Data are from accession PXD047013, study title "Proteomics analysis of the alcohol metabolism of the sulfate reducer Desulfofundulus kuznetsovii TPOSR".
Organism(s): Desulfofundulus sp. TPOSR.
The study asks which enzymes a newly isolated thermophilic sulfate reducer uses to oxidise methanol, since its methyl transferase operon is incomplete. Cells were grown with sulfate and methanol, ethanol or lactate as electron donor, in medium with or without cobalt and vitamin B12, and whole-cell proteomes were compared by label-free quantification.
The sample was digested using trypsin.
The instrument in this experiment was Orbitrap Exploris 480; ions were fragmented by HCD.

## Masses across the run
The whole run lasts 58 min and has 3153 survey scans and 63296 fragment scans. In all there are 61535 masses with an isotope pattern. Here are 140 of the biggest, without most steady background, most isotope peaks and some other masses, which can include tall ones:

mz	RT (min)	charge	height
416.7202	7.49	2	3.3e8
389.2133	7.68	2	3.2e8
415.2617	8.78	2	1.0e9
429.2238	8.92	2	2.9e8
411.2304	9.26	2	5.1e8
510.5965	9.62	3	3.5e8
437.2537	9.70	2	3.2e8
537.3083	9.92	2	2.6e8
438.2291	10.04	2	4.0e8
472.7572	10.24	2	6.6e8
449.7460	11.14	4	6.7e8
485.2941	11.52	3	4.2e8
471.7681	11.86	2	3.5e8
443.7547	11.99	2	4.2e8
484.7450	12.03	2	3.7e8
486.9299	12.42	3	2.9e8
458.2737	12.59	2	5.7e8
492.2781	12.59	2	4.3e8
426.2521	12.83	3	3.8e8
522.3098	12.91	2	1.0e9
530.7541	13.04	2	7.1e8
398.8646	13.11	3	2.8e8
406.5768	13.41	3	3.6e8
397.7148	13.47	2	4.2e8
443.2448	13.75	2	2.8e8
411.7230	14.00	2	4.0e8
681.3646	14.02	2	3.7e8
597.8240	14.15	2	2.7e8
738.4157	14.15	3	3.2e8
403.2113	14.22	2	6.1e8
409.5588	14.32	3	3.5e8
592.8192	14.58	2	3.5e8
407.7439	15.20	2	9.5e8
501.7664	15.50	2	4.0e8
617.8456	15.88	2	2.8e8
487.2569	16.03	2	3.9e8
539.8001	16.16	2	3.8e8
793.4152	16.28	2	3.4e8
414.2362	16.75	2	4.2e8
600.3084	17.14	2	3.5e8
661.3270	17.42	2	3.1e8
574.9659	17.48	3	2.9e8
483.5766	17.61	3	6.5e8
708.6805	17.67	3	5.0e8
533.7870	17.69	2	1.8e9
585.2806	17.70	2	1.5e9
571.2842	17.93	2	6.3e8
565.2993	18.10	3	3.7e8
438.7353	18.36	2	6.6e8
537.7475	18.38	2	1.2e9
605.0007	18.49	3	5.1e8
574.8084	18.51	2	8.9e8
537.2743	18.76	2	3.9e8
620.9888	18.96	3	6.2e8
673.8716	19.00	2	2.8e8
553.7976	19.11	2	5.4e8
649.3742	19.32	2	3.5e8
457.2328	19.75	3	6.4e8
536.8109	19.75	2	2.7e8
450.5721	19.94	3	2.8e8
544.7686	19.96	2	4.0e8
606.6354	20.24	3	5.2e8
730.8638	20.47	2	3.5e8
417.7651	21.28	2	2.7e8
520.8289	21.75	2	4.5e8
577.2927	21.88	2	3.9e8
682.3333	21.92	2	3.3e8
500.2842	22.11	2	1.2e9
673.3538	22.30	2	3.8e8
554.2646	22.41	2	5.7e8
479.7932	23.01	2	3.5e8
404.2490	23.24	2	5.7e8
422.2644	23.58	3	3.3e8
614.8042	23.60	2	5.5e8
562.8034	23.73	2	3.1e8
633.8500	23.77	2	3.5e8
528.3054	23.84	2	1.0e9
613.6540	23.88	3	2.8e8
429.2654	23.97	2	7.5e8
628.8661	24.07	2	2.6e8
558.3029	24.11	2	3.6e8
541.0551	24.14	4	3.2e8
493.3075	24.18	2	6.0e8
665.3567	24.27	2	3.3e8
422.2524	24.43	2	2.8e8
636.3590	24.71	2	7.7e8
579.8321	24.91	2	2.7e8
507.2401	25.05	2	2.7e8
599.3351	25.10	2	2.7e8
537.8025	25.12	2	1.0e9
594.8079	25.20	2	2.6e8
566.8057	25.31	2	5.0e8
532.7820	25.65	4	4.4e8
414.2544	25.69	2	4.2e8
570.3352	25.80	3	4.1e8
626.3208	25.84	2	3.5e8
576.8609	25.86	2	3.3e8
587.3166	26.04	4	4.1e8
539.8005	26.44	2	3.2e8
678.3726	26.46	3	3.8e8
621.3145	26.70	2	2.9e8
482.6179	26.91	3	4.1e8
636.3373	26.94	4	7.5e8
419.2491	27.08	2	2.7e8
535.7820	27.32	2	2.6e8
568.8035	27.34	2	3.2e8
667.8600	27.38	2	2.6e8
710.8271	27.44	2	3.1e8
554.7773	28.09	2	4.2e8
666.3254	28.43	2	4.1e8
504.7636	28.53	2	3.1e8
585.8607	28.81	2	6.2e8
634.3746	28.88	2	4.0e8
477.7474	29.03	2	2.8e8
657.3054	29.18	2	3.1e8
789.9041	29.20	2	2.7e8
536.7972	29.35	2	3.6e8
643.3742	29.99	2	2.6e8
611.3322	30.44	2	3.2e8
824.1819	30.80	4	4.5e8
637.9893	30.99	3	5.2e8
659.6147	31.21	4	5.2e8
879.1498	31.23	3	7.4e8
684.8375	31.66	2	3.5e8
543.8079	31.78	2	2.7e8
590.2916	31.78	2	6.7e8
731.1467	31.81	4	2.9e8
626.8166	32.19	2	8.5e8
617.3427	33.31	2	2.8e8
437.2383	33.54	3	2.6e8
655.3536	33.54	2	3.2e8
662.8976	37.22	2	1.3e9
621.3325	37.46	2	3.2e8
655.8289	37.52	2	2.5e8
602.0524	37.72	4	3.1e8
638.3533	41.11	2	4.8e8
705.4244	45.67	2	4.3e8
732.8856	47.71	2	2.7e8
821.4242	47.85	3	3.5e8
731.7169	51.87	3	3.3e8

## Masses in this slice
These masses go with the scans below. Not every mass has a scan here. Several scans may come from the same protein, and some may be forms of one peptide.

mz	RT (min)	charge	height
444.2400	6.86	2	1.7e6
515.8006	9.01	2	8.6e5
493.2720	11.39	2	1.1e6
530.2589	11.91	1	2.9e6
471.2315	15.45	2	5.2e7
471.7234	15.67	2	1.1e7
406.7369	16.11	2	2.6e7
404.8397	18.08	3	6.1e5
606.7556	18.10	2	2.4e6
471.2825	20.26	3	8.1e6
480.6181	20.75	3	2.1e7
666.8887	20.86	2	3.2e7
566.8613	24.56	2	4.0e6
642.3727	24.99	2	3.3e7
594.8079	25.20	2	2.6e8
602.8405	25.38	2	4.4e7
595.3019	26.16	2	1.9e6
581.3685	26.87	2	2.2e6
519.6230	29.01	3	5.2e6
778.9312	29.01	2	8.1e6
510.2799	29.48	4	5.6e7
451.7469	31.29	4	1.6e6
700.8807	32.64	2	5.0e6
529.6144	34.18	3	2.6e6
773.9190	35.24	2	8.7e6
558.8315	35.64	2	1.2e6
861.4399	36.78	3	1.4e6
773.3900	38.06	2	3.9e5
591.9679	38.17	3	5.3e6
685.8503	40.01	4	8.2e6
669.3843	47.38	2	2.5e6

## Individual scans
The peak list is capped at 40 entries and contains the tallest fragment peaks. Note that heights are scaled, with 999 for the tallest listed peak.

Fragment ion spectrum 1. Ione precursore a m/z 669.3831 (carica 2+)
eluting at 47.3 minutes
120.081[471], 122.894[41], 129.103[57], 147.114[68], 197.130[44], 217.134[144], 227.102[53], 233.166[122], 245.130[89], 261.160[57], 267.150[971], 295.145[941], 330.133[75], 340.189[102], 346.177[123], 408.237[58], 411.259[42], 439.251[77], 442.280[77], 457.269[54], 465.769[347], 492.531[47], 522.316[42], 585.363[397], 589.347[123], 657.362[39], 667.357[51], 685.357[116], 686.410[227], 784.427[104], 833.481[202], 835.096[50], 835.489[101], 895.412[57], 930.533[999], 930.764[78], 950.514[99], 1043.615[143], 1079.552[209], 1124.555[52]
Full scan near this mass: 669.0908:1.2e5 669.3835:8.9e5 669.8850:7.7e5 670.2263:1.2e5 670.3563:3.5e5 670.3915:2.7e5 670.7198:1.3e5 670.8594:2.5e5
Peak labels: [(147.11, "y1"), (585.36, "y5"), (686.41, "y6"), (833.48, "y7"), (930.53, "y8"), (465.77, "y8++"), (1043.62, "y9"), (522.32, "y9++"), (295.15, "b2"), (129.10, "y1-H2O"), (408.24, "y7-H2O++"), (267.15, "a2"), (217.13, "PF-CO internal"), (227.10, "PE internal"), (233.17, "FL-CO internal"), (245.13, "PF internal"), (261.16, "FL internal"), (340.19, "PEL internal"), (346.18, "PFT internal"), (685.36, "PFTPEL internal"), (120.08, "imm. F")]
Assignment: FFLPFTPELVK
Confidence: 99%
Protein: 4Fe-4S ferredoxin-type domain-containing protein (SAMN02745219_02390, A0A1M6IPT0, Desulfofundulus thermosubterraneus)

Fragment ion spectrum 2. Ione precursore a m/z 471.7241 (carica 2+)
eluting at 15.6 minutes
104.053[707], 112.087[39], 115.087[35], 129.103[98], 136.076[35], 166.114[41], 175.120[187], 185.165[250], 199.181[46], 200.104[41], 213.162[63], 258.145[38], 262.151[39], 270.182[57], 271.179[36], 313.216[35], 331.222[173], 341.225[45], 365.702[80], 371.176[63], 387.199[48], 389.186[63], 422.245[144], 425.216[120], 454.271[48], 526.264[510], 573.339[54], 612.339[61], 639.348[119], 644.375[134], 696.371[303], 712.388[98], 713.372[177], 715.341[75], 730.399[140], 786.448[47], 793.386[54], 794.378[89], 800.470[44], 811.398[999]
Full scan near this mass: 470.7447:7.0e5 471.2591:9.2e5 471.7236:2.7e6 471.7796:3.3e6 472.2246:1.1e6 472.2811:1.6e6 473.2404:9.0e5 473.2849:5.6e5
Peak labels: [(175.12, "y1"), (262.15, "y2"), (425.22, "y3"), (526.26, "y4"), (639.35, "y5"), (696.37, "y6"), (811.40, "y7"), (793.39, "y7-H2O"), (794.38, "y7-NH3"), (104.05, "imm. M"), (112.09, "imm. R-NH3"), (136.08, "imm. Y")]
Assignment: MN[Deamidated]GITYSR
Confidence: 99%
Protein: Large ribosomal subunit protein bL20 (rplT, A0A1M6F744, Desulfofundulus thermosubterraneus)

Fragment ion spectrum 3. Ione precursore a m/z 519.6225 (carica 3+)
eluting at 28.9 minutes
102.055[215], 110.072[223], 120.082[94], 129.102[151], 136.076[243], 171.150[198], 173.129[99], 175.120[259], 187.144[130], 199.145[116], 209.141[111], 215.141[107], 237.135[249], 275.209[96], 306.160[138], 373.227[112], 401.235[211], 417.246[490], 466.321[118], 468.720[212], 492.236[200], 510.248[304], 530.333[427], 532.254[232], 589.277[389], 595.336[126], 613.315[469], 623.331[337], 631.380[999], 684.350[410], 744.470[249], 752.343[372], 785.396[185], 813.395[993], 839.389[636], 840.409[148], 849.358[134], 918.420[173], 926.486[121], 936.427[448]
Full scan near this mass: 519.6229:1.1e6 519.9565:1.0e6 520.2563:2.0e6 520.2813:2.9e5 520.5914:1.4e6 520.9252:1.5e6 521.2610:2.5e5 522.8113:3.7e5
Peak labels: [(175.12, "y1"), (417.25, "y3"), (530.33, "y4"), (631.38, "y5"), (744.47, "y6"), (401.24, "b3"), (613.32, "b5"), (684.35, "b6"), (813.40, "b7"), (926.49, "b8"), (785.40, "a7"), (187.14, "IT-CO internal"), (215.14, "IT internal"), (102.06, "imm. E")]
Assignment: RLMPDAEITIIER
Confidence: 99%
Protein: NADPH-dependent 2,4-dienoyl-CoA reductase, sulfur reductase (SAMN02745219_01747, A0A1M6GIJ0, Desulfofundulus thermosubterraneus)
Another precursor seems to contribute: HVSWIPSYGPEMR/3 at m/z 520.26, with b2 237.14, y2 306.16, b4 510.25, y4 532.25, y5 589.28, b5 623.33, y6 752.34, y8 936.43

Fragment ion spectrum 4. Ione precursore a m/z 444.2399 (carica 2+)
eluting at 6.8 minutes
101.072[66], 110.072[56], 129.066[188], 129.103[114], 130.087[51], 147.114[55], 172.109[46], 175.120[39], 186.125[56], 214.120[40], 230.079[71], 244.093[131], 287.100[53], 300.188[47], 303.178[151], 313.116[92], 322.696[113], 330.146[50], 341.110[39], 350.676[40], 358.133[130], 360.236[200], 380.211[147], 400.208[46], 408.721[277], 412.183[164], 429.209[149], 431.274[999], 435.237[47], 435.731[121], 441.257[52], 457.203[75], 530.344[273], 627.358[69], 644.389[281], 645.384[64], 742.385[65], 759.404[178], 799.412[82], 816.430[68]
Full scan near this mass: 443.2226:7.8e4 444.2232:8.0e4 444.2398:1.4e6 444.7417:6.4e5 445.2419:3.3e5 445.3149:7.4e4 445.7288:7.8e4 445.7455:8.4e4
Peak labels: [(147.11, "y1"), (360.24, "y3"), (431.27, "y4"), (530.34, "y5"), (644.39, "y6"), (322.70, "y6++"), (759.40, "y7"), (380.21, "y7++"), (816.43, "y8"), (408.72, "y8++"), (129.07, "b2"), (244.09, "b3"), (358.13, "b4"), (457.20, "b5"), (129.10, "y1-H2O"), (130.09, "y1-NH3"), (627.36, "y6-NH3"), (742.39, "y7-NH3"), (799.41, "y8-NH3"), (400.21, "y8-NH3++"), (341.11, "b4-NH3"), (101.07, "a2"), (429.21, "a5"), (435.24, "precursor-H2O++"), (435.73, "precursor-NH3++"), (186.13, "NV-CO internal"), (214.12, "NV internal"), (230.08, "DN internal"), (287.10, "GDN internal")]
Assignment: AGDNVAGRK
Confidence: 99%
Protein: NADPH-dependent 2,4-dienoyl-CoA reductase, sulfur reductase (SAMN02745219_01747, A0A1M6GIJ0, Desulfofundulus thermosubterraneus)

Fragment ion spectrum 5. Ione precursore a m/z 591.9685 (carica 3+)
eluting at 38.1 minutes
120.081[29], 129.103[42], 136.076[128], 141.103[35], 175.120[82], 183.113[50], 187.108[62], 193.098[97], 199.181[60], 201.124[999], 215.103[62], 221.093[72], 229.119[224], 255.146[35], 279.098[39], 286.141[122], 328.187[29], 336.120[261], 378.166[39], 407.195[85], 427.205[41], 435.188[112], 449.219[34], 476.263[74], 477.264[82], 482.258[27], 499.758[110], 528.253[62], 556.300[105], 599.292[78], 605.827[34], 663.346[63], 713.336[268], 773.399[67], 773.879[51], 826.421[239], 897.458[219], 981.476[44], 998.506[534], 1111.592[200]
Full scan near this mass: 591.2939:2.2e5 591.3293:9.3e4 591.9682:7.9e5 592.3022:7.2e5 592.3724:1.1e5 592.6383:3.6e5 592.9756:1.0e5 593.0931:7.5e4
Peak labels: [(175.12, "y1"), (427.21, "y3"), (528.25, "y4"), (599.29, "y5"), (713.34, "y6"), (826.42, "y7"), (897.46, "y8"), (998.51, "y9"), (499.76, "y9++"), (1111.59, "y10"), (556.30, "y10++"), (663.35, "y12++"), (229.12, "b2"), (286.14, "b3"), (981.48, "y9-NH3"), (201.12, "a2"), (187.11, "DV-CO internal"), (193.10, "GY-CO internal"), (215.10, "DV internal"), (221.09, "GY internal"), (279.10, "YD internal"), (328.19, "DVI internal"), (336.12, "GYD internal"), (378.17, "YDV internal"), (435.19, "GYDV internal"), (136.08, "imm. Y")]
Assignment: DLGYDVITAINATHDR
Confidence: 99%
Protein: NADPH-dependent 2,4-dienoyl-CoA reductase, sulfur reductase (SAMN02745219_01747, A0A1M6GIJ0, Desulfofundulus thermosubterraneus)

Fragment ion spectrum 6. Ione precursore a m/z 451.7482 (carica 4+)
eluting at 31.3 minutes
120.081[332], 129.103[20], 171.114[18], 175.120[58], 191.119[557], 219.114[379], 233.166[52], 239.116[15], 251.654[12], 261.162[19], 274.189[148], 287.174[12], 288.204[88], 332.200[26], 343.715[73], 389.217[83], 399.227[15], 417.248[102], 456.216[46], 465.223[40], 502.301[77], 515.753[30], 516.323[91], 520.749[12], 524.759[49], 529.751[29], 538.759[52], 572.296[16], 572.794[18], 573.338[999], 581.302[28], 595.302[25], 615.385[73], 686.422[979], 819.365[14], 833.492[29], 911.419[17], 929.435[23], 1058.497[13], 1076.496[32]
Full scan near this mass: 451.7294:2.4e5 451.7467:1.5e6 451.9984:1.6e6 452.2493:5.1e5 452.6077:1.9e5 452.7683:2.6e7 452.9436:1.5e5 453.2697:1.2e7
Peak labels: [(175.12, "y1"), (274.19, "y2"), (389.22, "y3"), (502.30, "y4"), (251.65, "y4++"), (615.39, "y5"), (929.44, "b8"), (465.22, "b8++"), (538.76, "b9++"), (595.30, "b10++"), (911.42, "b8-H2O"), (456.22, "b8-H2O++"), (1058.50, "b9-H2O"), (529.75, "b9-H2O++"), (120.08, "imm. F")]
Assignment: EKLDRGDDFILLDVR
Confidence: 99%
Protein: NADPH-dependent 2,4-dienoyl-CoA reductase, sulfur reductase (SAMN02745219_01747, A0A1M6GIJ0, Desulfofundulus thermosubterraneus)

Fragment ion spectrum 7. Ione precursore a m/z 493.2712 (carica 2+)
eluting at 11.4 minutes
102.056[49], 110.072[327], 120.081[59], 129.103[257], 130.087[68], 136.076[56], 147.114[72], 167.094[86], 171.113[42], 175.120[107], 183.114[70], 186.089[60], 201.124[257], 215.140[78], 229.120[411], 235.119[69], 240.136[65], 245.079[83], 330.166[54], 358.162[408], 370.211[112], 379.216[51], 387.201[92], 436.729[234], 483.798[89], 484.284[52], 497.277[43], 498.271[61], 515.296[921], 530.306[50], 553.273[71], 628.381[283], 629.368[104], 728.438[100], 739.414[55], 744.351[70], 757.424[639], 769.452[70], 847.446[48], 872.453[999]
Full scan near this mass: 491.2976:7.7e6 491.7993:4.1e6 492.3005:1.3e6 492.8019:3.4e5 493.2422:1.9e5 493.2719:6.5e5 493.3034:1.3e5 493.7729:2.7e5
Peak labels: [(147.11, "y1"), (515.30, "y4"), (628.38, "y5"), (757.42, "y6"), (379.22, "y6++"), (872.45, "y7"), (436.73, "y7++"), (229.12, "b2"), (358.16, "b3"), (129.10, "y1-H2O"), (130.09, "y1-NH3"), (498.27, "y4-NH3"), (739.41, "y6-H2O"), (370.21, "y6-H2O++"), (201.12, "a2"), (330.17, "a3"), (245.08, "DE internal"), (102.06, "imm. E")]
Assignment: IDEIPRDK
Confidence: 99%
Protein: NADPH-dependent 2,4-dienoyl-CoA reductase, sulfur reductase (SAMN02745219_01747, A0A1M6GIJ0, Desulfofundulus thermosubterraneus)

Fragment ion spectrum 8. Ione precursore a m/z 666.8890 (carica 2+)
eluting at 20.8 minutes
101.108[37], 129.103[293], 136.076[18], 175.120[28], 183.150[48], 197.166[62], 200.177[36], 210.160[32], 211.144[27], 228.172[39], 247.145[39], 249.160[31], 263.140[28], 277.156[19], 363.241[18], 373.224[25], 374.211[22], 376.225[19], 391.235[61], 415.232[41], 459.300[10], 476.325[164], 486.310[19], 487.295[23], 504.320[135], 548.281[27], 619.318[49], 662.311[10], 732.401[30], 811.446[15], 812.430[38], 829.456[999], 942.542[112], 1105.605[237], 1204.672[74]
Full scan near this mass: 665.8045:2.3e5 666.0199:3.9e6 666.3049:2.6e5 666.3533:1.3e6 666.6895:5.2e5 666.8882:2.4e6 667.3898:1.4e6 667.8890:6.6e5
Peak labels: [(175.12, "y1"), (548.28, "y5"), (619.32, "y6"), (732.40, "y7"), (829.46, "y8"), (415.23, "y8++"), (942.54, "y9"), (1105.61, "y10"), (1204.67, "y11"), (228.17, "b2"), (391.24, "b3"), (504.32, "b4"), (487.30, "b9++"), (811.45, "y8-H2O"), (812.43, "y8-NH3"), (210.16, "b2-H2O"), (211.14, "b2-NH3"), (373.22, "b3-H2O"), (374.21, "b3-NH3"), (486.31, "b4-H2O"), (101.11, "a1"), (200.18, "a2"), (363.24, "a3"), (476.33, "a4"), (249.16, "YI-CO internal"), (263.14, "VY internal"), (277.16, "YI internal"), (376.23, "VYI internal"), (136.08, "imm. Y")]
Assignment: KVYIPLASTANR
Confidence: 99%
Protein: NADPH-dependent 2,4-dienoyl-CoA reductase, sulfur reductase (SAMN02745219_01747, A0A1M6GIJ0, Desulfofundulus thermosubterraneus)

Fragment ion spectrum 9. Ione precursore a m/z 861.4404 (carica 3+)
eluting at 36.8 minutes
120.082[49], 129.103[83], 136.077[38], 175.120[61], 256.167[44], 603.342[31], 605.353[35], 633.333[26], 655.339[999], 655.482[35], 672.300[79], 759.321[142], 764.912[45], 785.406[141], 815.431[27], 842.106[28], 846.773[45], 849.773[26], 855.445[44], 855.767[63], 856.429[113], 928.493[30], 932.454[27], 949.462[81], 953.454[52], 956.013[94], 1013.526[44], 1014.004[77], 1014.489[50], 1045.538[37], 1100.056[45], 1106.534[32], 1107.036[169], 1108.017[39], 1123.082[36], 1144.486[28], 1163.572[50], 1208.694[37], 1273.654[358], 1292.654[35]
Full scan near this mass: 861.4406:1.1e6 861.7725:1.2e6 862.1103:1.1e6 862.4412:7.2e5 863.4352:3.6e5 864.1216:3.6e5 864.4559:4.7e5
Peak labels: [(175.12, "y1"), (953.45, "y7"), (655.34, "y10++"), (956.01, "y15++"), (1013.53, "y16++"), (785.41, "y19+++"), (672.30, "b6"), (932.45, "b8"), (1045.54, "b9"), (1273.65, "b11"), (764.91, "b13++"), (815.43, "b14++"), (928.49, "b16++"), (1123.08, "b19++"), (1292.65, "y10-NH3"), (855.45, "precursor-H2O+++"), (855.77, "precursor-NH3+++"), (120.08, "imm. F"), (136.08, "imm. Y")]
Assignment: LDRGDDFILLDVRTPEQFNYR
Confidence: 99%
Protein: NADPH-dependent 2,4-dienoyl-CoA reductase, sulfur reductase (SAMN02745219_01747, A0A1M6GIJ0, Desulfofundulus thermosubterraneus)

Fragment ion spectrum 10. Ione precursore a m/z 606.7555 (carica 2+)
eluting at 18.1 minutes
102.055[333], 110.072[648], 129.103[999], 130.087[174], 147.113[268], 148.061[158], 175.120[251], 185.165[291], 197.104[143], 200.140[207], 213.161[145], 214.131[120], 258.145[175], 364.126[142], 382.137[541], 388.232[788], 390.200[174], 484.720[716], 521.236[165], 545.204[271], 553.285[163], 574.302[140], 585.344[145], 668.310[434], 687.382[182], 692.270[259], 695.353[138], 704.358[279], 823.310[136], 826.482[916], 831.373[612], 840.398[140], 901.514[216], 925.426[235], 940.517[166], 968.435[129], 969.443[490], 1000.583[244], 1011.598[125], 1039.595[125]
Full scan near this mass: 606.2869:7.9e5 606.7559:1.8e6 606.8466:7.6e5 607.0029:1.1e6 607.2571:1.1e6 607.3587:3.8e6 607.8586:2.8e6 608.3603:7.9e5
Peak labels: [(147.11, "y1"), (390.20, "y3"), (521.24, "y4"), (668.31, "y5"), (831.37, "y6"), (968.44, "y7"), (484.72, "y7++"), (382.14, "b3"), (545.20, "b4"), (692.27, "b5"), (823.31, "b6"), (129.10, "y1-H2O"), (130.09, "y1-NH3"), (258.15, "y2-H2O"), (364.13, "b3-H2O"), (102.06, "imm. E"), (110.07, "imm. H")]
Assignment: DEHYFMNEK
Confidence: 99%
Protein: NADPH-dependent 2,4-dienoyl-CoA reductase, sulfur reductase (SAMN02745219_01747, A0A1M6GIJ0, Desulfofundulus thermosubterraneus)
Another precursor seems to contribute: GRVTILADGGVR/2 at m/z 607.36, with y1 175.12, b2 214.13, y4 388.23, y7 687.38, b8 826.48, y9 901.51, y10 1000.58, b11 1039.60

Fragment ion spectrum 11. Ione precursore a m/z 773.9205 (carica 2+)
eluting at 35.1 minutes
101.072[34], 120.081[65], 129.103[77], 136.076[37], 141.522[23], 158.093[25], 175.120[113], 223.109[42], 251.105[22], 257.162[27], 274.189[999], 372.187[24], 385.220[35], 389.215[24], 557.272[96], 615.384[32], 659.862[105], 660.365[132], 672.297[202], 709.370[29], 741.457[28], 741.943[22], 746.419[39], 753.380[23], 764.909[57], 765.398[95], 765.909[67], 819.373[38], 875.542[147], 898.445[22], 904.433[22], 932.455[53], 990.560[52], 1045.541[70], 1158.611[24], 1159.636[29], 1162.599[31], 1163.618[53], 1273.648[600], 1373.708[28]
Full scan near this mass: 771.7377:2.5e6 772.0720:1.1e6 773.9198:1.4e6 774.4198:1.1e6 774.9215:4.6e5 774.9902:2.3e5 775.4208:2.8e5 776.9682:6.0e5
Compared with scan 6, the neutral mass is about 257.14 Da lighter. Recurring here: scan 6's y1, y2, y3 and y5. Moved by the same mass: that scan's b8 to 672.30 (b6 here).
Peak labels: [(175.12, "y1"), (274.19, "y2"), (389.22, "y3"), (615.38, "y5"), (875.54, "y7"), (990.56, "y8"), (1162.60, "y10"), (659.86, "y11++"), (385.22, "b3"), (557.27, "b5"), (672.30, "b6"), (819.37, "b7"), (932.46, "b8"), (1045.54, "b9"), (1158.61, "b10"), (1273.65, "b11"), (158.09, "y1-NH3"), (257.16, "y2-NH3"), (372.19, "y3-NH3"), (764.91, "precursor-H2O++"), (765.40, "precursor-NH3++"), (120.08, "imm. F"), (660.37, "y11++ isotope")]
Assignment: LDRGDDFILLDVR
Confidence: 99%
Protein: NADPH-dependent 2,4-dienoyl-CoA reductase, sulfur reductase (SAMN02745219_01747, A0A1M6GIJ0, Desulfofundulus thermosubterraneus)

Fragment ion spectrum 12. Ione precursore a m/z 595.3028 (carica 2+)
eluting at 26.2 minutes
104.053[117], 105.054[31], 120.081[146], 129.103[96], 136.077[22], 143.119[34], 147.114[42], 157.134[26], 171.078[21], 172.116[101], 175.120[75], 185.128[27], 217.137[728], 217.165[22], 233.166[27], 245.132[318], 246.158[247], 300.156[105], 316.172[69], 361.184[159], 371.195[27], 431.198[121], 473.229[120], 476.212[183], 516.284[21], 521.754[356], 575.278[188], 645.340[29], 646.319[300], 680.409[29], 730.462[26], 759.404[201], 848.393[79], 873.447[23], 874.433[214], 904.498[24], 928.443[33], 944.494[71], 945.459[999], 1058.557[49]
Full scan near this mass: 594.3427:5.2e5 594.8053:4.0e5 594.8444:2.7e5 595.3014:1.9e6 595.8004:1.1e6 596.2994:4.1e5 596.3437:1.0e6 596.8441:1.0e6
Peak labels: [(175.12, "y1"), (246.16, "y2"), (361.18, "y3"), (476.21, "y4"), (575.28, "y5"), (646.32, "y6"), (759.40, "y7"), (874.43, "y8"), (945.46, "y9"), (473.23, "y9++"), (1058.56, "y10"), (245.13, "b2"), (316.17, "b3"), (431.20, "b4"), (371.20, "y7-H2O++"), (928.44, "y9-NH3"), (217.14, "a2"), (157.13, "LA-CO internal"), (185.13, "LA internal"), (300.16, "LAD internal"), (104.05, "imm. M")]
Assignment: MLADLAVN[Deamidated]DAR
Confidence: 99%
Protein: Large ribosomal subunit protein bL20 (rplT, A0A1M6F744, Desulfofundulus thermosubterraneus)

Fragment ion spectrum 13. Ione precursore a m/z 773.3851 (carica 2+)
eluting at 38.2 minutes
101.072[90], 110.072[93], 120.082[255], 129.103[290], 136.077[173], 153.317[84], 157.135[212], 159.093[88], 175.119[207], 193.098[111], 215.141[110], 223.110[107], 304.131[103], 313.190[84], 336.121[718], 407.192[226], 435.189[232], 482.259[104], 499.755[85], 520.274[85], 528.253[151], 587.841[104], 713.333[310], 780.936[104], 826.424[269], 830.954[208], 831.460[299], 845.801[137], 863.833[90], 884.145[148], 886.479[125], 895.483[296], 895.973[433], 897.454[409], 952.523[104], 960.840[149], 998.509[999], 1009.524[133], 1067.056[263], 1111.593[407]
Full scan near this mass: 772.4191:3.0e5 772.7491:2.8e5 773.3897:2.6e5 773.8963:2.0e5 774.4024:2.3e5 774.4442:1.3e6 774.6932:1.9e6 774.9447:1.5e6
Compared with scan 5, the neutral mass is about 228.13 Da lighter. Shared peaks include scan 5's y1, y4, y6, y7, y8, y9, y9++ and y10.
Peak labels: [(175.12, "y1"), (528.25, "y4"), (713.33, "y6"), (826.42, "y7"), (897.45, "y8"), (998.51, "y9"), (499.76, "y9++"), (1111.59, "y10"), (336.12, "b3"), (435.19, "b4"), (193.10, "a2"), (407.19, "a4"), (215.14, "IT internal"), (110.07, "imm. H"), (136.08, "imm. Y")]
Assignment: GYDVITAINATHDR
Confidence: 90%
Protein: NADPH-dependent 2,4-dienoyl-CoA reductase, sulfur reductase (SAMN02745219_01747, A0A1M6GIJ0, Desulfofundulus thermosubterraneus)

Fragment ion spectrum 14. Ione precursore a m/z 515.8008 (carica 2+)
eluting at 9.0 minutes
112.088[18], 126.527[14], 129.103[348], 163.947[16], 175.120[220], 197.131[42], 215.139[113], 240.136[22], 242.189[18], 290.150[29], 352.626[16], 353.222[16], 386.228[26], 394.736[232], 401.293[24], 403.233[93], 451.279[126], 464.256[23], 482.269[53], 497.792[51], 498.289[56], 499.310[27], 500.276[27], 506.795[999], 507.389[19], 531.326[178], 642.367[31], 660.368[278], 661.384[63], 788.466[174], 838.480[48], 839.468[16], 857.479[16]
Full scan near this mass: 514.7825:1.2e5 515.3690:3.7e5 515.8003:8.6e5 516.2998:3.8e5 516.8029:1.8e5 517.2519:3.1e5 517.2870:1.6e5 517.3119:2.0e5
Peak labels: [(175.12, "y1"), (290.15, "y2"), (403.23, "y3"), (531.33, "y4"), (660.37, "y5"), (788.47, "y6"), (394.74, "y6++"), (451.28, "y7++"), (500.28, "b4"), (642.37, "y5-H2O"), (386.23, "y6-NH3++"), (353.22, "b3-H2O"), (482.27, "b4-H2O"), (838.48, "b7-H2O"), (215.14, "a2"), (506.80, "precursor-H2O++"), (242.19, "LK internal"), (112.09, "imm. R-NH3")]
Assignment: ELKEKLDR
Confidence: 99%
Protein: NADPH-dependent 2,4-dienoyl-CoA reductase, sulfur reductase (SAMN02745219_01747, A0A1M6GIJ0, Desulfofundulus thermosubterraneus)

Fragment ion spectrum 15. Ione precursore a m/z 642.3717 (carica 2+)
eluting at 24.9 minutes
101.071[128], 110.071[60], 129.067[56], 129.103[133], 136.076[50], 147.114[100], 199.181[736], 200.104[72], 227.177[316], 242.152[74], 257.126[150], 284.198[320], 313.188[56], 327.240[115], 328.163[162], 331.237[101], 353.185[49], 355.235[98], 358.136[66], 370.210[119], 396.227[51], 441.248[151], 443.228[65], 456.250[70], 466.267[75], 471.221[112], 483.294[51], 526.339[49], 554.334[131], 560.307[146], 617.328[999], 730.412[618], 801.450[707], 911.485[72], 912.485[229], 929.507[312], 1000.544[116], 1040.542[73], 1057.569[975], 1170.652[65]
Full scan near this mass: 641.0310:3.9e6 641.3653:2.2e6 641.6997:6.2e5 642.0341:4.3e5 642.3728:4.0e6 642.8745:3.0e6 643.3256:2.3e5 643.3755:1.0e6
Peak labels: [(147.11, "y1"), (331.24, "y3"), (560.31, "y6"), (617.33, "y7"), (730.41, "y8"), (801.45, "y9"), (929.51, "y10"), (1000.54, "y11"), (1057.57, "y12"), (1170.65, "y13"), (227.18, "b2"), (284.20, "b3"), (355.24, "b4"), (483.29, "b5"), (554.33, "b6"), (129.10, "y1-H2O"), (912.49, "y10-NH3"), (456.25, "y10-H2O++"), (1040.54, "y12-NH3"), (466.27, "b5-NH3"), (199.18, "a2"), (327.24, "a4"), (526.34, "a6"), (129.07, "GA internal"), (200.10, "AQ internal"), (242.15, "LGA internal"), (257.13, "GAQ internal"), (313.19, "QAI internal"), (328.16, "GAQA internal"), (370.21, "LGAQ internal"), (101.07, "imm. Q")]
Assignment: LLGAQAIGGGDAIK
Confidence: 99%
Protein: NADPH-dependent 2,4-dienoyl-CoA reductase, sulfur reductase (SAMN02745219_01747, A0A1M6GIJ0, Desulfofundulus thermosubterraneus)

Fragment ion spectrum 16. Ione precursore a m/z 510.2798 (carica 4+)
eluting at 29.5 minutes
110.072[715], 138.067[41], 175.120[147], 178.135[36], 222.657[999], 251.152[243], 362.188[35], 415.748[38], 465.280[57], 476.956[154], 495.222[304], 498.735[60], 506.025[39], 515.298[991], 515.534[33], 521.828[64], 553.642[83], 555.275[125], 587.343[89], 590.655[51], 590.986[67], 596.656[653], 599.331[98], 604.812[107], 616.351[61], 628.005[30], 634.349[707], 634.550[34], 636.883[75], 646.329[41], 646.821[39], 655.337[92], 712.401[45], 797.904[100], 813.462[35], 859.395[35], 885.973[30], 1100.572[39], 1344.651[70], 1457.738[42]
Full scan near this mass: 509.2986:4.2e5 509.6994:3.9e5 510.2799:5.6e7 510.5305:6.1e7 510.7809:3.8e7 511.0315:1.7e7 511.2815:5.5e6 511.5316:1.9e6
Peak labels: [(175.12, "y1"), (222.66, "y3++"), (616.35, "y5"), (415.75, "y7++"), (465.28, "y8++"), (521.83, "y9++"), (587.34, "y10++"), (636.88, "y11++"), (476.96, "y12+++"), (515.30, "y13+++"), (553.64, "y14+++"), (596.66, "y15+++"), (634.35, "y16+++"), (251.15, "b2"), (495.22, "b4"), (498.74, "b8++"), (555.28, "b9++"), (604.81, "b10++"), (655.34, "b11++"), (797.90, "b14++"), (599.33, "y5-NH3"), (813.46, "y7-NH3"), (885.97, "y15-NH3++"), (362.19, "b3-H2O"), (646.33, "b11-H2O++"), (646.82, "b11-NH3++"), (506.03, "precursor-NH3++++"), (110.07, "imm. H")]
Assignment: HIEDDRVMLVTLGDLRR
Confidence: 99%
Protein: NADPH-dependent 2,4-dienoyl-CoA reductase, sulfur reductase (SAMN02745219_01747, A0A1M6GIJ0, Desulfofundulus thermosubterraneus)

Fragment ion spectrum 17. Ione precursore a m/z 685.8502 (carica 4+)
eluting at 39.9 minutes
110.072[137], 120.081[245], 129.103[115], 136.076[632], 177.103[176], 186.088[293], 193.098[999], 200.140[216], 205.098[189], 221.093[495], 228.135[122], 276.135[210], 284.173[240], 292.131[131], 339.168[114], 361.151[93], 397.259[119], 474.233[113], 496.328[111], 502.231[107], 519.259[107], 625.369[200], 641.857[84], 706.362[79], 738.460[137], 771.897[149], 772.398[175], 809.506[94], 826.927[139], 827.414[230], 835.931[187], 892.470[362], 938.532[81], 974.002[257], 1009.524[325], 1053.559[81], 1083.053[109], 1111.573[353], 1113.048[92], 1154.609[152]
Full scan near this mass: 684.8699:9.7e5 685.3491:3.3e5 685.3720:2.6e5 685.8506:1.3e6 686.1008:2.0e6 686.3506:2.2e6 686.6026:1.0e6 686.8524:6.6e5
Peak labels: [(284.17, "y2"), (397.26, "y3"), (496.33, "y4"), (625.37, "y5"), (738.46, "y6"), (938.53, "y8"), (1053.56, "y9"), (1154.61, "y10"), (641.86, "y11++"), (771.90, "y13++"), (835.93, "y14++"), (892.47, "y15++"), (974.00, "y16++"), (1009.52, "y17++"), (1083.05, "y18++"), (1111.57, "y19++"), (221.09, "b2"), (292.13, "b3"), (519.26, "b5"), (129.10, "y1-H2O"), (826.93, "y14-H2O++"), (827.41, "y14-NH3++"), (502.23, "b5-NH3"), (193.10, "a2"), (177.10, "GF-CO internal"), (186.09, "AN internal"), (200.14, "NL-CO internal"), (205.10, "GF internal"), (228.14, "NL internal"), (276.14, "GFA internal"), (110.07, "imm. H"), (120.08, "imm. F"), (136.08, "imm. Y"), (772.40, "y13++ isotope")]
Assignment: GYANLGFAYLQMEKTDEAIEVLHK
Confidence: 99%
Protein: Tetratricopeptide repeat-containing protein (SAMN02745219_00875, A0A1M6DA09, Desulfofundulus thermosubterraneus)

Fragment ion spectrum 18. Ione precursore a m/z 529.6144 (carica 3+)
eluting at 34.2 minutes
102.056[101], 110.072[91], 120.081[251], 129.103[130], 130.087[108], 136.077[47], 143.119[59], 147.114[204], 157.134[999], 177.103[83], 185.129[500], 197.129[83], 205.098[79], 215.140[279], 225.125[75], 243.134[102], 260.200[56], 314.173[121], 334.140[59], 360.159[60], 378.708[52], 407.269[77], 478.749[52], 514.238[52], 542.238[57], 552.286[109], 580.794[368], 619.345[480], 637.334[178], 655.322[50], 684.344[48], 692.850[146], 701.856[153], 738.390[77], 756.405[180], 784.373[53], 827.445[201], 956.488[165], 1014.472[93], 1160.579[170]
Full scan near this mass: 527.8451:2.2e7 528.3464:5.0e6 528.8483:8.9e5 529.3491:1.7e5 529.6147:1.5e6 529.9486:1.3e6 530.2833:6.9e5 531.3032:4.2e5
Peak labels: [(147.11, "y1"), (260.20, "y2"), (407.27, "y3"), (619.35, "y5"), (756.41, "y6"), (378.71, "y6++"), (827.45, "y7"), (956.49, "y8"), (478.75, "y8++"), (552.29, "y9++"), (1160.58, "y10"), (580.79, "y10++"), (637.33, "y11++"), (701.86, "y12++"), (185.13, "b2"), (314.17, "b3"), (129.10, "y1-H2O"), (130.09, "y1-NH3"), (738.39, "y6-H2O"), (692.85, "y12-H2O++"), (655.32, "b12-H2O++"), (157.13, "a2"), (177.10, "GF-CO internal"), (205.10, "GF internal"), (215.14, "LE-CO internal"), (225.13, "LE-H2O internal"), (243.13, "LE internal"), (334.14, "GFE internal"), (360.16, "PDF internal"), (102.06, "imm. E"), (110.07, "imm. H"), (120.08, "imm. F")]
Assignment: ALELGFEAHPDFLK
Confidence: 99%
Protein: Tetratricopeptide repeat-containing protein (SAMN02745219_00875, A0A1M6DA09, Desulfofundulus thermosubterraneus)

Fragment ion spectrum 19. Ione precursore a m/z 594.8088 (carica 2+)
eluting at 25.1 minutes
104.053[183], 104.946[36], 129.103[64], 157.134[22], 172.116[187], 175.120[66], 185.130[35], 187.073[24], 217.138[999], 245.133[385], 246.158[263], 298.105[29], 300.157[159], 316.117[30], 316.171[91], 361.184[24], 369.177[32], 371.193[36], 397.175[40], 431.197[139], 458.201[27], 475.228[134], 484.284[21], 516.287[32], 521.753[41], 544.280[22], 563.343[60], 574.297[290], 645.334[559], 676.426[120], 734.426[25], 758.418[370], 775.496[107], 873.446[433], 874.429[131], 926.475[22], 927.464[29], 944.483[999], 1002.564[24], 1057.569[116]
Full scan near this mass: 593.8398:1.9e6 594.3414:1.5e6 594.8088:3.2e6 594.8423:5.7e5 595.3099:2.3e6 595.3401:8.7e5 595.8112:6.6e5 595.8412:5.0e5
Compared with scan 12, this peptide measures about 0.99 Da lighter. Shared peaks include scan 12's b2, b3, b4, y1, y2 and y3. Shifted by that mass: scan 12's y4 to 475.23, y5 to 574.30, y6 to 645.33, y7 to 758.42, y8 to 873.45.
Peak labels: [(175.12, "y1"), (246.16, "y2"), (361.18, "y3"), (475.23, "y4"), (574.30, "y5"), (645.33, "y6"), (758.42, "y7"), (873.45, "y8"), (944.48, "y9"), (1057.57, "y10"), (245.13, "b2"), (316.17, "b3"), (431.20, "b4"), (544.28, "b5"), (458.20, "y4-NH3"), (926.48, "y9-H2O"), (927.46, "y9-NH3"), (217.14, "a2"), (516.29, "a5"), (157.13, "LA-CO internal"), (185.13, "LA internal"), (187.07, "AD internal"), (300.16, "LAD internal"), (371.19, "ADLA internal"), (104.05, "imm. M")]
Assignment: MLADLAVNDAR
Confidence: 99%
Protein: Large ribosomal subunit protein bL20 (rplT, A0A1M6F744, Desulfofundulus thermosubterraneus)

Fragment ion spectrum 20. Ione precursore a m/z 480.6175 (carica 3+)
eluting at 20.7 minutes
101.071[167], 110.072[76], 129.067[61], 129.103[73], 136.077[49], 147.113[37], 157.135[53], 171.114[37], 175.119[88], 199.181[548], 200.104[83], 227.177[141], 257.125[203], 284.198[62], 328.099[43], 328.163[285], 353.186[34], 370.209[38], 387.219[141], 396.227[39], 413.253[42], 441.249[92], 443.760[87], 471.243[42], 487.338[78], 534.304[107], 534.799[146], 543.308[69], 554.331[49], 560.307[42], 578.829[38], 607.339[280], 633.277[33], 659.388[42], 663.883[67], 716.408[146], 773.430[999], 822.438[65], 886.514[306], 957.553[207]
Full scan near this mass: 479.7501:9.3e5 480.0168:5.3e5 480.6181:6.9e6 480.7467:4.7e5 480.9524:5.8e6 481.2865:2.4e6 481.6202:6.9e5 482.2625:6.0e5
Against scan 15, this peptide measures about 156.10 Da heavier. Shared peaks include scan 15's b2, b3 and b6. Shifted by that mass: that scan's y3 to 487.34 (y4 here), y6 to 716.41 (y7 here), y7 to 773.43 (y8 here), y8 to 886.51 (y9 here), y9 to 957.55 (y10 here).
Peak labels: [(175.12, "y1"), (487.34, "y4"), (659.39, "y6"), (716.41, "y7"), (773.43, "y8"), (387.22, "y8++"), (886.51, "y9"), (443.76, "y9++"), (957.55, "y10"), (543.31, "y11++"), (578.83, "y12++"), (607.34, "y13++"), (663.88, "y14++"), (227.18, "b2"), (284.20, "b3"), (554.33, "b6"), (534.30, "y11-H2O++"), (534.80, "y11-NH3++"), (199.18, "a2"), (129.07, "GA internal"), (171.11, "LG internal"), (200.10, "AQ internal"), (257.13, "GAQ internal"), (328.16, "GAQA internal"), (370.21, "LGAQ internal"), (101.07, "imm. Q")]
Assignment: LLGAQAIGGGDAIKR
Confidence: 99%
Protein: NADPH-dependent 2,4-dienoyl-CoA reductase, sulfur reductase (SAMN02745219_01747, A0A1M6GIJ0, Desulfofundulus thermosubterraneus)

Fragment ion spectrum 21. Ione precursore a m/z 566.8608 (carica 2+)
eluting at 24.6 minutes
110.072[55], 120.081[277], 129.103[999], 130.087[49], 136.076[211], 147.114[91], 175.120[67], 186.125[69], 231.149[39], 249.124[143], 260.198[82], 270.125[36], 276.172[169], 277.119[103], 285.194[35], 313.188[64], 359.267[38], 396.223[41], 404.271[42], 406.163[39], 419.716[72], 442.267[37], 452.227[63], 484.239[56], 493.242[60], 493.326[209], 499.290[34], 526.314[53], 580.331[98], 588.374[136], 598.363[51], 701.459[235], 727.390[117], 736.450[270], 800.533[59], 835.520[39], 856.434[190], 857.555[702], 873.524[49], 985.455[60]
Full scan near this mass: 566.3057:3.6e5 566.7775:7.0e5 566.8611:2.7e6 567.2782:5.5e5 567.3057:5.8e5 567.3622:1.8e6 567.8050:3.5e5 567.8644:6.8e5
Peak labels: [(147.11, "y1"), (260.20, "y2"), (359.27, "y3"), (588.37, "y6"), (701.46, "y7"), (800.53, "y8"), (857.56, "y9"), (493.33, "y10++"), (276.17, "b2"), (873.52, "b9"), (129.10, "y1-H2O"), (130.09, "y1-NH3"), (186.13, "KG internal"), (285.19, "KGV internal"), (120.08, "imm. F")]
Assignment: FKGVLGTAVLK
Confidence: 99%
Protein: a variant or close relative of NADPH-dependent 2,4-dienoyl-CoA reductase, sulfur reductase (SAMN02745219_01747, A0A1M6GIJ0, Desulfofundulus thermosubterraneus)

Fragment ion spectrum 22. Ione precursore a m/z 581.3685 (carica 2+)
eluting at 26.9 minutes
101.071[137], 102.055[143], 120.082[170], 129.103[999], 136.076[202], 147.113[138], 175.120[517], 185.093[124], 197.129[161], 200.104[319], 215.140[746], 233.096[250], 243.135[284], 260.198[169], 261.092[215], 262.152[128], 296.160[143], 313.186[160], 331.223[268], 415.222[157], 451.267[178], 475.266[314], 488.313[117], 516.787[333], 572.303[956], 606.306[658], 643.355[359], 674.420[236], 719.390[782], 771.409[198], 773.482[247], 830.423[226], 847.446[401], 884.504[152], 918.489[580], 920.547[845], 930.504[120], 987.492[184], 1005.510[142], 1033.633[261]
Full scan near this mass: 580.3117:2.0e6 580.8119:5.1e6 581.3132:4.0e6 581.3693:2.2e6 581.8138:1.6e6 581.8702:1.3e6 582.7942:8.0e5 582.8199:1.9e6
Peak labels: [(147.11, "y1"), (260.20, "y2"), (488.31, "y4"), (920.55, "y8"), (1033.63, "y9"), (674.42, "b6"), (129.10, "y1-H2O"), (102.06, "imm. E"), (120.08, "imm. F")]
Assignment: KIFVSVVELK
Confidence: 99%
Protein: NADPH-dependent 2,4-dienoyl-CoA reductase, sulfur reductase (SAMN02745219_01747, A0A1M6GIJ0, Desulfofundulus thermosubterraneus)

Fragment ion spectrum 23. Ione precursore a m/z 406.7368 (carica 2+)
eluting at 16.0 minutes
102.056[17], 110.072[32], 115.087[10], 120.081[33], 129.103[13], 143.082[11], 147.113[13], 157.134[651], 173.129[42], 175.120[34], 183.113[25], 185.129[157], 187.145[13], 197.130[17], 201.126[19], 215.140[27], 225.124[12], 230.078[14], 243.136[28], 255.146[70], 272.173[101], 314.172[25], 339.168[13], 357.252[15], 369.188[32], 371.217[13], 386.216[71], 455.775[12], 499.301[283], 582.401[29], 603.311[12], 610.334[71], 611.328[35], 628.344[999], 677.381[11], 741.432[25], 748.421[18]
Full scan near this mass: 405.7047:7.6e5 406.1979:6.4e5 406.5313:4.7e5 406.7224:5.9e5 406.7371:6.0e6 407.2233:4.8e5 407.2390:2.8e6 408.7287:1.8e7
Peak labels: [(175.12, "y1"), (272.17, "y2"), (386.22, "y3"), (499.30, "y4"), (628.34, "y5"), (741.43, "y6"), (371.22, "y6++"), (185.13, "b2"), (314.17, "b3"), (255.15, "y2-NH3"), (369.19, "y3-NH3"), (610.33, "y5-H2O"), (157.13, "a2"), (215.14, "IE-CO internal"), (225.12, "IE-H2O internal"), (243.14, "IE internal"), (102.06, "imm. E")]
Assignment: AIELNPR
Confidence: 99%
Protein: Tetratricopeptide repeat-containing protein (SAMN02745219_00875, A0A1M6DA09, Desulfofundulus thermosubterraneus)

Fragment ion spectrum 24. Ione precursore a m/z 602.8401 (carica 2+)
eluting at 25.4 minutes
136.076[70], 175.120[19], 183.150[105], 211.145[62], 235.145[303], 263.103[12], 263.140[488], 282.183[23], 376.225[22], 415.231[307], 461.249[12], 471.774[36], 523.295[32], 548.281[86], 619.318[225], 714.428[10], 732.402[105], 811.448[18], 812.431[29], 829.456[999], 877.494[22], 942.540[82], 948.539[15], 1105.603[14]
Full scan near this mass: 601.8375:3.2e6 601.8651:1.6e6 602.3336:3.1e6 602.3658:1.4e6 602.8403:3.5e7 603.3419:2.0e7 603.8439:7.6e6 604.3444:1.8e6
Relative to scan 8, the neutral mass is about 128.10 Da lighter. The peaks in common include scan 8's y1, y5, y6, y7, y8, y8++, y9 and y10. Shifted by that mass: scan 8's b3 to 263.14 (b2 here), b4 to 376.23 (b3 here).
Peak labels: [(175.12, "y1"), (461.25, "y4"), (548.28, "y5"), (619.32, "y6"), (732.40, "y7"), (829.46, "y8"), (415.23, "y8++"), (942.54, "y9"), (471.77, "y9++"), (1105.60, "y10"), (263.14, "b2"), (376.23, "b3"), (811.45, "y8-H2O"), (812.43, "y8-NH3"), (235.15, "a2"), (183.15, "IP-CO internal"), (211.15, "IP internal"), (282.18, "PLA internal"), (136.08, "imm. Y")]
Assignment: VYIPLASTANR
Confidence: 99%
Protein: NADPH-dependent 2,4-dienoyl-CoA reductase, sulfur reductase (SAMN02745219_01747, A0A1M6GIJ0, Desulfofundulus thermosubterraneus)

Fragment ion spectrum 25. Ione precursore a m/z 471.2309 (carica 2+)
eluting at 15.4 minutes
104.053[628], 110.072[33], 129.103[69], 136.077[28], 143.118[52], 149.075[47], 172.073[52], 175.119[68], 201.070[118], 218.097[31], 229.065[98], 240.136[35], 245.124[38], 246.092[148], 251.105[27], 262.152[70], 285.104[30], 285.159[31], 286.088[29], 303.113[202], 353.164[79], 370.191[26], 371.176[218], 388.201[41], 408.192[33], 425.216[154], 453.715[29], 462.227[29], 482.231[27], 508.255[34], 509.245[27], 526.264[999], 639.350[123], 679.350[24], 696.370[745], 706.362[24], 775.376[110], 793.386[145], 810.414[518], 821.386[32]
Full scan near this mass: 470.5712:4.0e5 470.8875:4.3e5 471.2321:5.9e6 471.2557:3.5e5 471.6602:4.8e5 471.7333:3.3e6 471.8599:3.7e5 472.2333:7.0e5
Relative to scan 2, the neutral mass is about 0.99 Da lighter. The peaks in common include that scan's y1, y2, y3, y4, y5 and y6. Moved by the same mass: scan 2's y7 to 810.41.
Peak labels: [(175.12, "y1"), (262.15, "y2"), (425.22, "y3"), (526.26, "y4"), (639.35, "y5"), (696.37, "y6"), (810.41, "y7"), (246.09, "b2"), (303.11, "b3"), (245.12, "y2-NH3"), (408.19, "y3-NH3"), (508.26, "y4-H2O"), (679.35, "y6-NH3"), (793.39, "y7-NH3"), (229.07, "b2-NH3"), (285.10, "b3-H2O"), (286.09, "b3-NH3"), (218.10, "a2"), (462.23, "precursor-H2O++"), (172.07, "NG internal"), (251.11, "YS internal"), (285.16, "NGI internal"), (104.05, "imm. M"), (136.08, "imm. Y")]
Assignment: MNGITYSR
Confidence: 99%
Protein: Large ribosomal subunit protein bL20 (rplT, A0A1M6F744, Desulfofundulus thermosubterraneus)

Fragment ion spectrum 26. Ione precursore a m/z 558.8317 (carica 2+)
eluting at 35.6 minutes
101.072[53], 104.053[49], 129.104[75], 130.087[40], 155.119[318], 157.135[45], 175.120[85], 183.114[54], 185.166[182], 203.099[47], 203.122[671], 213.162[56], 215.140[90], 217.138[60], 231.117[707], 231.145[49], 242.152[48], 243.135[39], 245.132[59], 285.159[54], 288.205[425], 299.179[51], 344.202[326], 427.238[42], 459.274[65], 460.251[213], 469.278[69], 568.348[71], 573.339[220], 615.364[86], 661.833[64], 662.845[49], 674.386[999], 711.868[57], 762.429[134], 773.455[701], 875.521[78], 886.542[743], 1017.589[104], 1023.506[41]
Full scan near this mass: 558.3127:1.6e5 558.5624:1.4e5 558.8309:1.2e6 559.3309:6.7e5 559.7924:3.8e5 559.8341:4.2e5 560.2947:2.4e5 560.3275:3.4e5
Peak labels: [(175.12, "y1"), (288.21, "y2"), (460.25, "y4"), (573.34, "y5"), (674.39, "y6"), (773.46, "y7"), (886.54, "y8"), (1017.59, "y9"), (231.12, "b2"), (344.20, "b3"), (203.12, "a2"), (185.17, "LV-CO internal"), (213.16, "LV internal"), (215.14, "TL internal"), (217.14, "ML-CO internal"), (245.13, "ML internal"), (104.05, "imm. M")]
Assignment: VMLVTLGDLR
Confidence: 90%
Protein: NADPH-dependent 2,4-dienoyl-CoA reductase, sulfur reductase (SAMN02745219_01747, A0A1M6GIJ0, Desulfofundulus thermosubterraneus)

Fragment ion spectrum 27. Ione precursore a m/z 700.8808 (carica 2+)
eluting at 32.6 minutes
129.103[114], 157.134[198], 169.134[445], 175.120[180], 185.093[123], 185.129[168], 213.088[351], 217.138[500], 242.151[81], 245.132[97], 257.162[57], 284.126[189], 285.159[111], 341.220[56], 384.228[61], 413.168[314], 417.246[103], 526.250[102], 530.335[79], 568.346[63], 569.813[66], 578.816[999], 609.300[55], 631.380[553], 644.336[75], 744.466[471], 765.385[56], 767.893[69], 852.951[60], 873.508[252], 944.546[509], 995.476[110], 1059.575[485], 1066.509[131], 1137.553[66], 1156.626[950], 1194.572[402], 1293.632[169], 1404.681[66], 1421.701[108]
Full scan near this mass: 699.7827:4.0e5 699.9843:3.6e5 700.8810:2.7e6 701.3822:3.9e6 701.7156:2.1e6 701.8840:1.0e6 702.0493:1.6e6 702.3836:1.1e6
Relative to scan 3, this peptide measures about 156.10 Da lighter. Shared peaks include scan 3's y1, y3, y4, y5 and y6. Shifted by that mass: that scan's b3 to 245.13 (b2 here).
Peak labels: [(175.12, "y1"), (417.25, "y3"), (530.34, "y4"), (631.38, "y5"), (744.47, "y6"), (873.51, "y7"), (944.55, "y8"), (1059.58, "y9"), (1156.63, "y10"), (578.82, "y10++"), (644.34, "y11++"), (245.13, "b2"), (569.81, "y10-H2O++"), (217.14, "a2"), (185.09, "PD-CO internal"), (213.09, "PD internal"), (284.13, "PDA internal"), (413.17, "PDAE internal"), (526.25, "PDAEI internal")]
Assignment: LMPDAEITIIER
Confidence: 99%
Protein: NADPH-dependent 2,4-dienoyl-CoA reductase, sulfur reductase (SAMN02745219_01747, A0A1M6GIJ0, Desulfofundulus thermosubterraneus)
Another precursor seems to contribute: LAGGVAVIQVGAATETEMKEK/3 at m/z 701.38, with b2 185.13, b3 242.15, b7 568.35, y6 765.39, y8 995.48, y9 1066.51, y10 1137.55, y11 1194.57, y13 1421.70

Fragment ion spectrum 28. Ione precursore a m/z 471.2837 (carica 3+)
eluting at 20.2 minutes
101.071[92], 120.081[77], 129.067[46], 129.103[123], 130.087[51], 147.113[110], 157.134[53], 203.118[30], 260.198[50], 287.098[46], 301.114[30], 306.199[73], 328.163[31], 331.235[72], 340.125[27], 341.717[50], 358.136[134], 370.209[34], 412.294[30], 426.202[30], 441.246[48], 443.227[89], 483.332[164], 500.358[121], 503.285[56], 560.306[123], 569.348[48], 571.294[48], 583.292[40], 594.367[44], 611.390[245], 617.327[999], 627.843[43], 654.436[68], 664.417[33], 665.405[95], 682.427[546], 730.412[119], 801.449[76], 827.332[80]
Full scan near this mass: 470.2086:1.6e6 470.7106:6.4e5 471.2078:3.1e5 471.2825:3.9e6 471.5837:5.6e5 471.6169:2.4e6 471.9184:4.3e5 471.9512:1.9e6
Against scan 15, this peptide measures about 128.10 Da heavier. Shared peaks include scan 15's y1, y3, y6, y7, y8 and y9. Moved by the same mass: that scan's b3 to 412.29 (b4 here), b4 to 483.33 (b5 here), b5 to 611.39 (b6 here), b6 to 682.43 (b7 here).
Peak labels: [(147.11, "y1"), (260.20, "y2"), (331.24, "y3"), (503.29, "y5"), (560.31, "y6"), (617.33, "y7"), (730.41, "y8"), (801.45, "y9"), (412.29, "b4"), (483.33, "b5"), (611.39, "b6"), (306.20, "b6++"), (682.43, "b7"), (341.72, "b7++"), (129.10, "y1-H2O"), (130.09, "y1-NH3"), (594.37, "b6-NH3"), (664.42, "b7-H2O"), (665.41, "b7-NH3"), (654.44, "a7"), (129.07, "GA internal"), (287.10, "GGGD internal"), (301.11, "GGDA internal"), (328.16, "GAQA internal"), (370.21, "LGAQ internal"), (101.07, "imm. Q")]
Assignment: KLLGAQAIGGGDAIK
Confidence: 99%
Protein: NADPH-dependent 2,4-dienoyl-CoA reductase, sulfur reductase (SAMN02745219_01747, A0A1M6GIJ0, Desulfofundulus thermosubterraneus)

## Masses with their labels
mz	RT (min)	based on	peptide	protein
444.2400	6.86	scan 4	AGDNVAGRK	NADPH-dependent 2,4-dienoyl-CoA reductase, sulfur reductase (A0A1M6GIJ0)
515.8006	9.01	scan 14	ELKEKLDR	NADPH-dependent 2,4-dienoyl-CoA reductase, sulfur reductase (A0A1M6GIJ0)
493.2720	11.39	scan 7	IDEIPRDK	NADPH-dependent 2,4-dienoyl-CoA reductase, sulfur reductase (A0A1M6GIJ0)
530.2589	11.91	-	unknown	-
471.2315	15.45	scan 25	MNGITYSR	rplT
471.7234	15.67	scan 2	MN[Deamidated]GITYSR	rplT
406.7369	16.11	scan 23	AIELNPR	Tetratricopeptide repeat-containing protein (A0A1M6DA09)
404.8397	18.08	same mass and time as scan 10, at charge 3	DEHYFMNEK	NADPH-dependent 2,4-dienoyl-CoA reductase, sulfur reductase (A0A1M6GIJ0)
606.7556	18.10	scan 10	DEHYFMNEK	NADPH-dependent 2,4-dienoyl-CoA reductase, sulfur reductase (A0A1M6GIJ0)
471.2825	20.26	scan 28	KLLGAQAIGGGDAIK	NADPH-dependent 2,4-dienoyl-CoA reductase, sulfur reductase (A0A1M6GIJ0)
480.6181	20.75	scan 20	LLGAQAIGGGDAIKR	NADPH-dependent 2,4-dienoyl-CoA reductase, sulfur reductase (A0A1M6GIJ0)
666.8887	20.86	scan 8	KVYIPLASTANR	NADPH-dependent 2,4-dienoyl-CoA reductase, sulfur reductase (A0A1M6GIJ0)
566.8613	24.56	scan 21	FKGVLGTAVLK	a variant or close relative of NADPH-dependent 2,4-dienoyl-CoA reductase, sulfur reductase (A0A1M6GIJ0)
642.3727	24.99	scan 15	LLGAQAIGGGDAIK	NADPH-dependent 2,4-dienoyl-CoA reductase, sulfur reductase (A0A1M6GIJ0)
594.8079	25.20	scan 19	MLADLAVNDAR	rplT
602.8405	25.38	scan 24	VYIPLASTANR	NADPH-dependent 2,4-dienoyl-CoA reductase, sulfur reductase (A0A1M6GIJ0)
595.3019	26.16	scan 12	MLADLAVN[Deamidated]DAR	rplT
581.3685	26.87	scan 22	KIFVSVVELK	NADPH-dependent 2,4-dienoyl-CoA reductase, sulfur reductase (A0A1M6GIJ0)
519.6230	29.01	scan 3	RLMPDAEITIIER	NADPH-dependent 2,4-dienoyl-CoA reductase, sulfur reductase (A0A1M6GIJ0)
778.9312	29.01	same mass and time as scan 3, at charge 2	RLMPDAEITIIER	NADPH-dependent 2,4-dienoyl-CoA reductase, sulfur reductase (A0A1M6GIJ0)
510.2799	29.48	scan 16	HIEDDRVMLVTLGDLRR	NADPH-dependent 2,4-dienoyl-CoA reductase, sulfur reductase (A0A1M6GIJ0)
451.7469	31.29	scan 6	EKLDRGDDFILLDVR	NADPH-dependent 2,4-dienoyl-CoA reductase, sulfur reductase (A0A1M6GIJ0)
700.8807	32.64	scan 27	LMPDAEITIIER	NADPH-dependent 2,4-dienoyl-CoA reductase, sulfur reductase (A0A1M6GIJ0)
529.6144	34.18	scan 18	ALELGFEAHPDFLK	Tetratricopeptide repeat-containing protein (A0A1M6DA09)
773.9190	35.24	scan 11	LDRGDDFILLDVR	NADPH-dependent 2,4-dienoyl-CoA reductase, sulfur reductase (A0A1M6GIJ0)
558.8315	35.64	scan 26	VMLVTLGDLR	NADPH-dependent 2,4-dienoyl-CoA reductase, sulfur reductase (A0A1M6GIJ0)
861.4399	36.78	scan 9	LDRGDDFILLDVRTPEQFNYR	NADPH-dependent 2,4-dienoyl-CoA reductase, sulfur reductase (A0A1M6GIJ0)
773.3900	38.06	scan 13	GYDVITAINATHDR	NADPH-dependent 2,4-dienoyl-CoA reductase, sulfur reductase (A0A1M6GIJ0)
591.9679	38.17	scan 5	DLGYDVITAINATHDR	NADPH-dependent 2,4-dienoyl-CoA reductase, sulfur reductase (A0A1M6GIJ0)
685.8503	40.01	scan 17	GYANLGFAYLQMEKTDEAIEVLHK	Tetratricopeptide repeat-containing protein (A0A1M6DA09)
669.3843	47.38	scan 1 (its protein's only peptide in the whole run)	FFLPFTPELVK	4Fe-4S ferredoxin-type domain-containing protein (A0A1M6IPT0) (rests on one peptide)

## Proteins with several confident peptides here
- Scans 2, 12, 19 and 25: 2 peptides of Large ribosomal subunit protein bL20 (rplT, A0A1M6F744, Desulfofundulus thermosubterraneus). These scans cover residues 71-78 and 94-104 of its 119 residues.
- Scans 3, 4, 5, 6, 7, 8, 9, 10, 11, 13, 14, 15, 16, 20, 21, 22, 24, 26, 27 and 28: 20 peptides of NADPH-dependent 2,4-dienoyl-CoA reductase, sulfur reductase (SAMN02745219_01747, A0A1M6GIJ0, Desulfofundulus thermosubterraneus) or of its close relatives.
- Scans 17, 18 and 23: 3 peptides of Tetratricopeptide repeat-containing protein (SAMN02745219_00875, A0A1M6DA09, Desulfofundulus thermosubterraneus). These scans cover residues 95-125 and 187-200 of its 208 residues.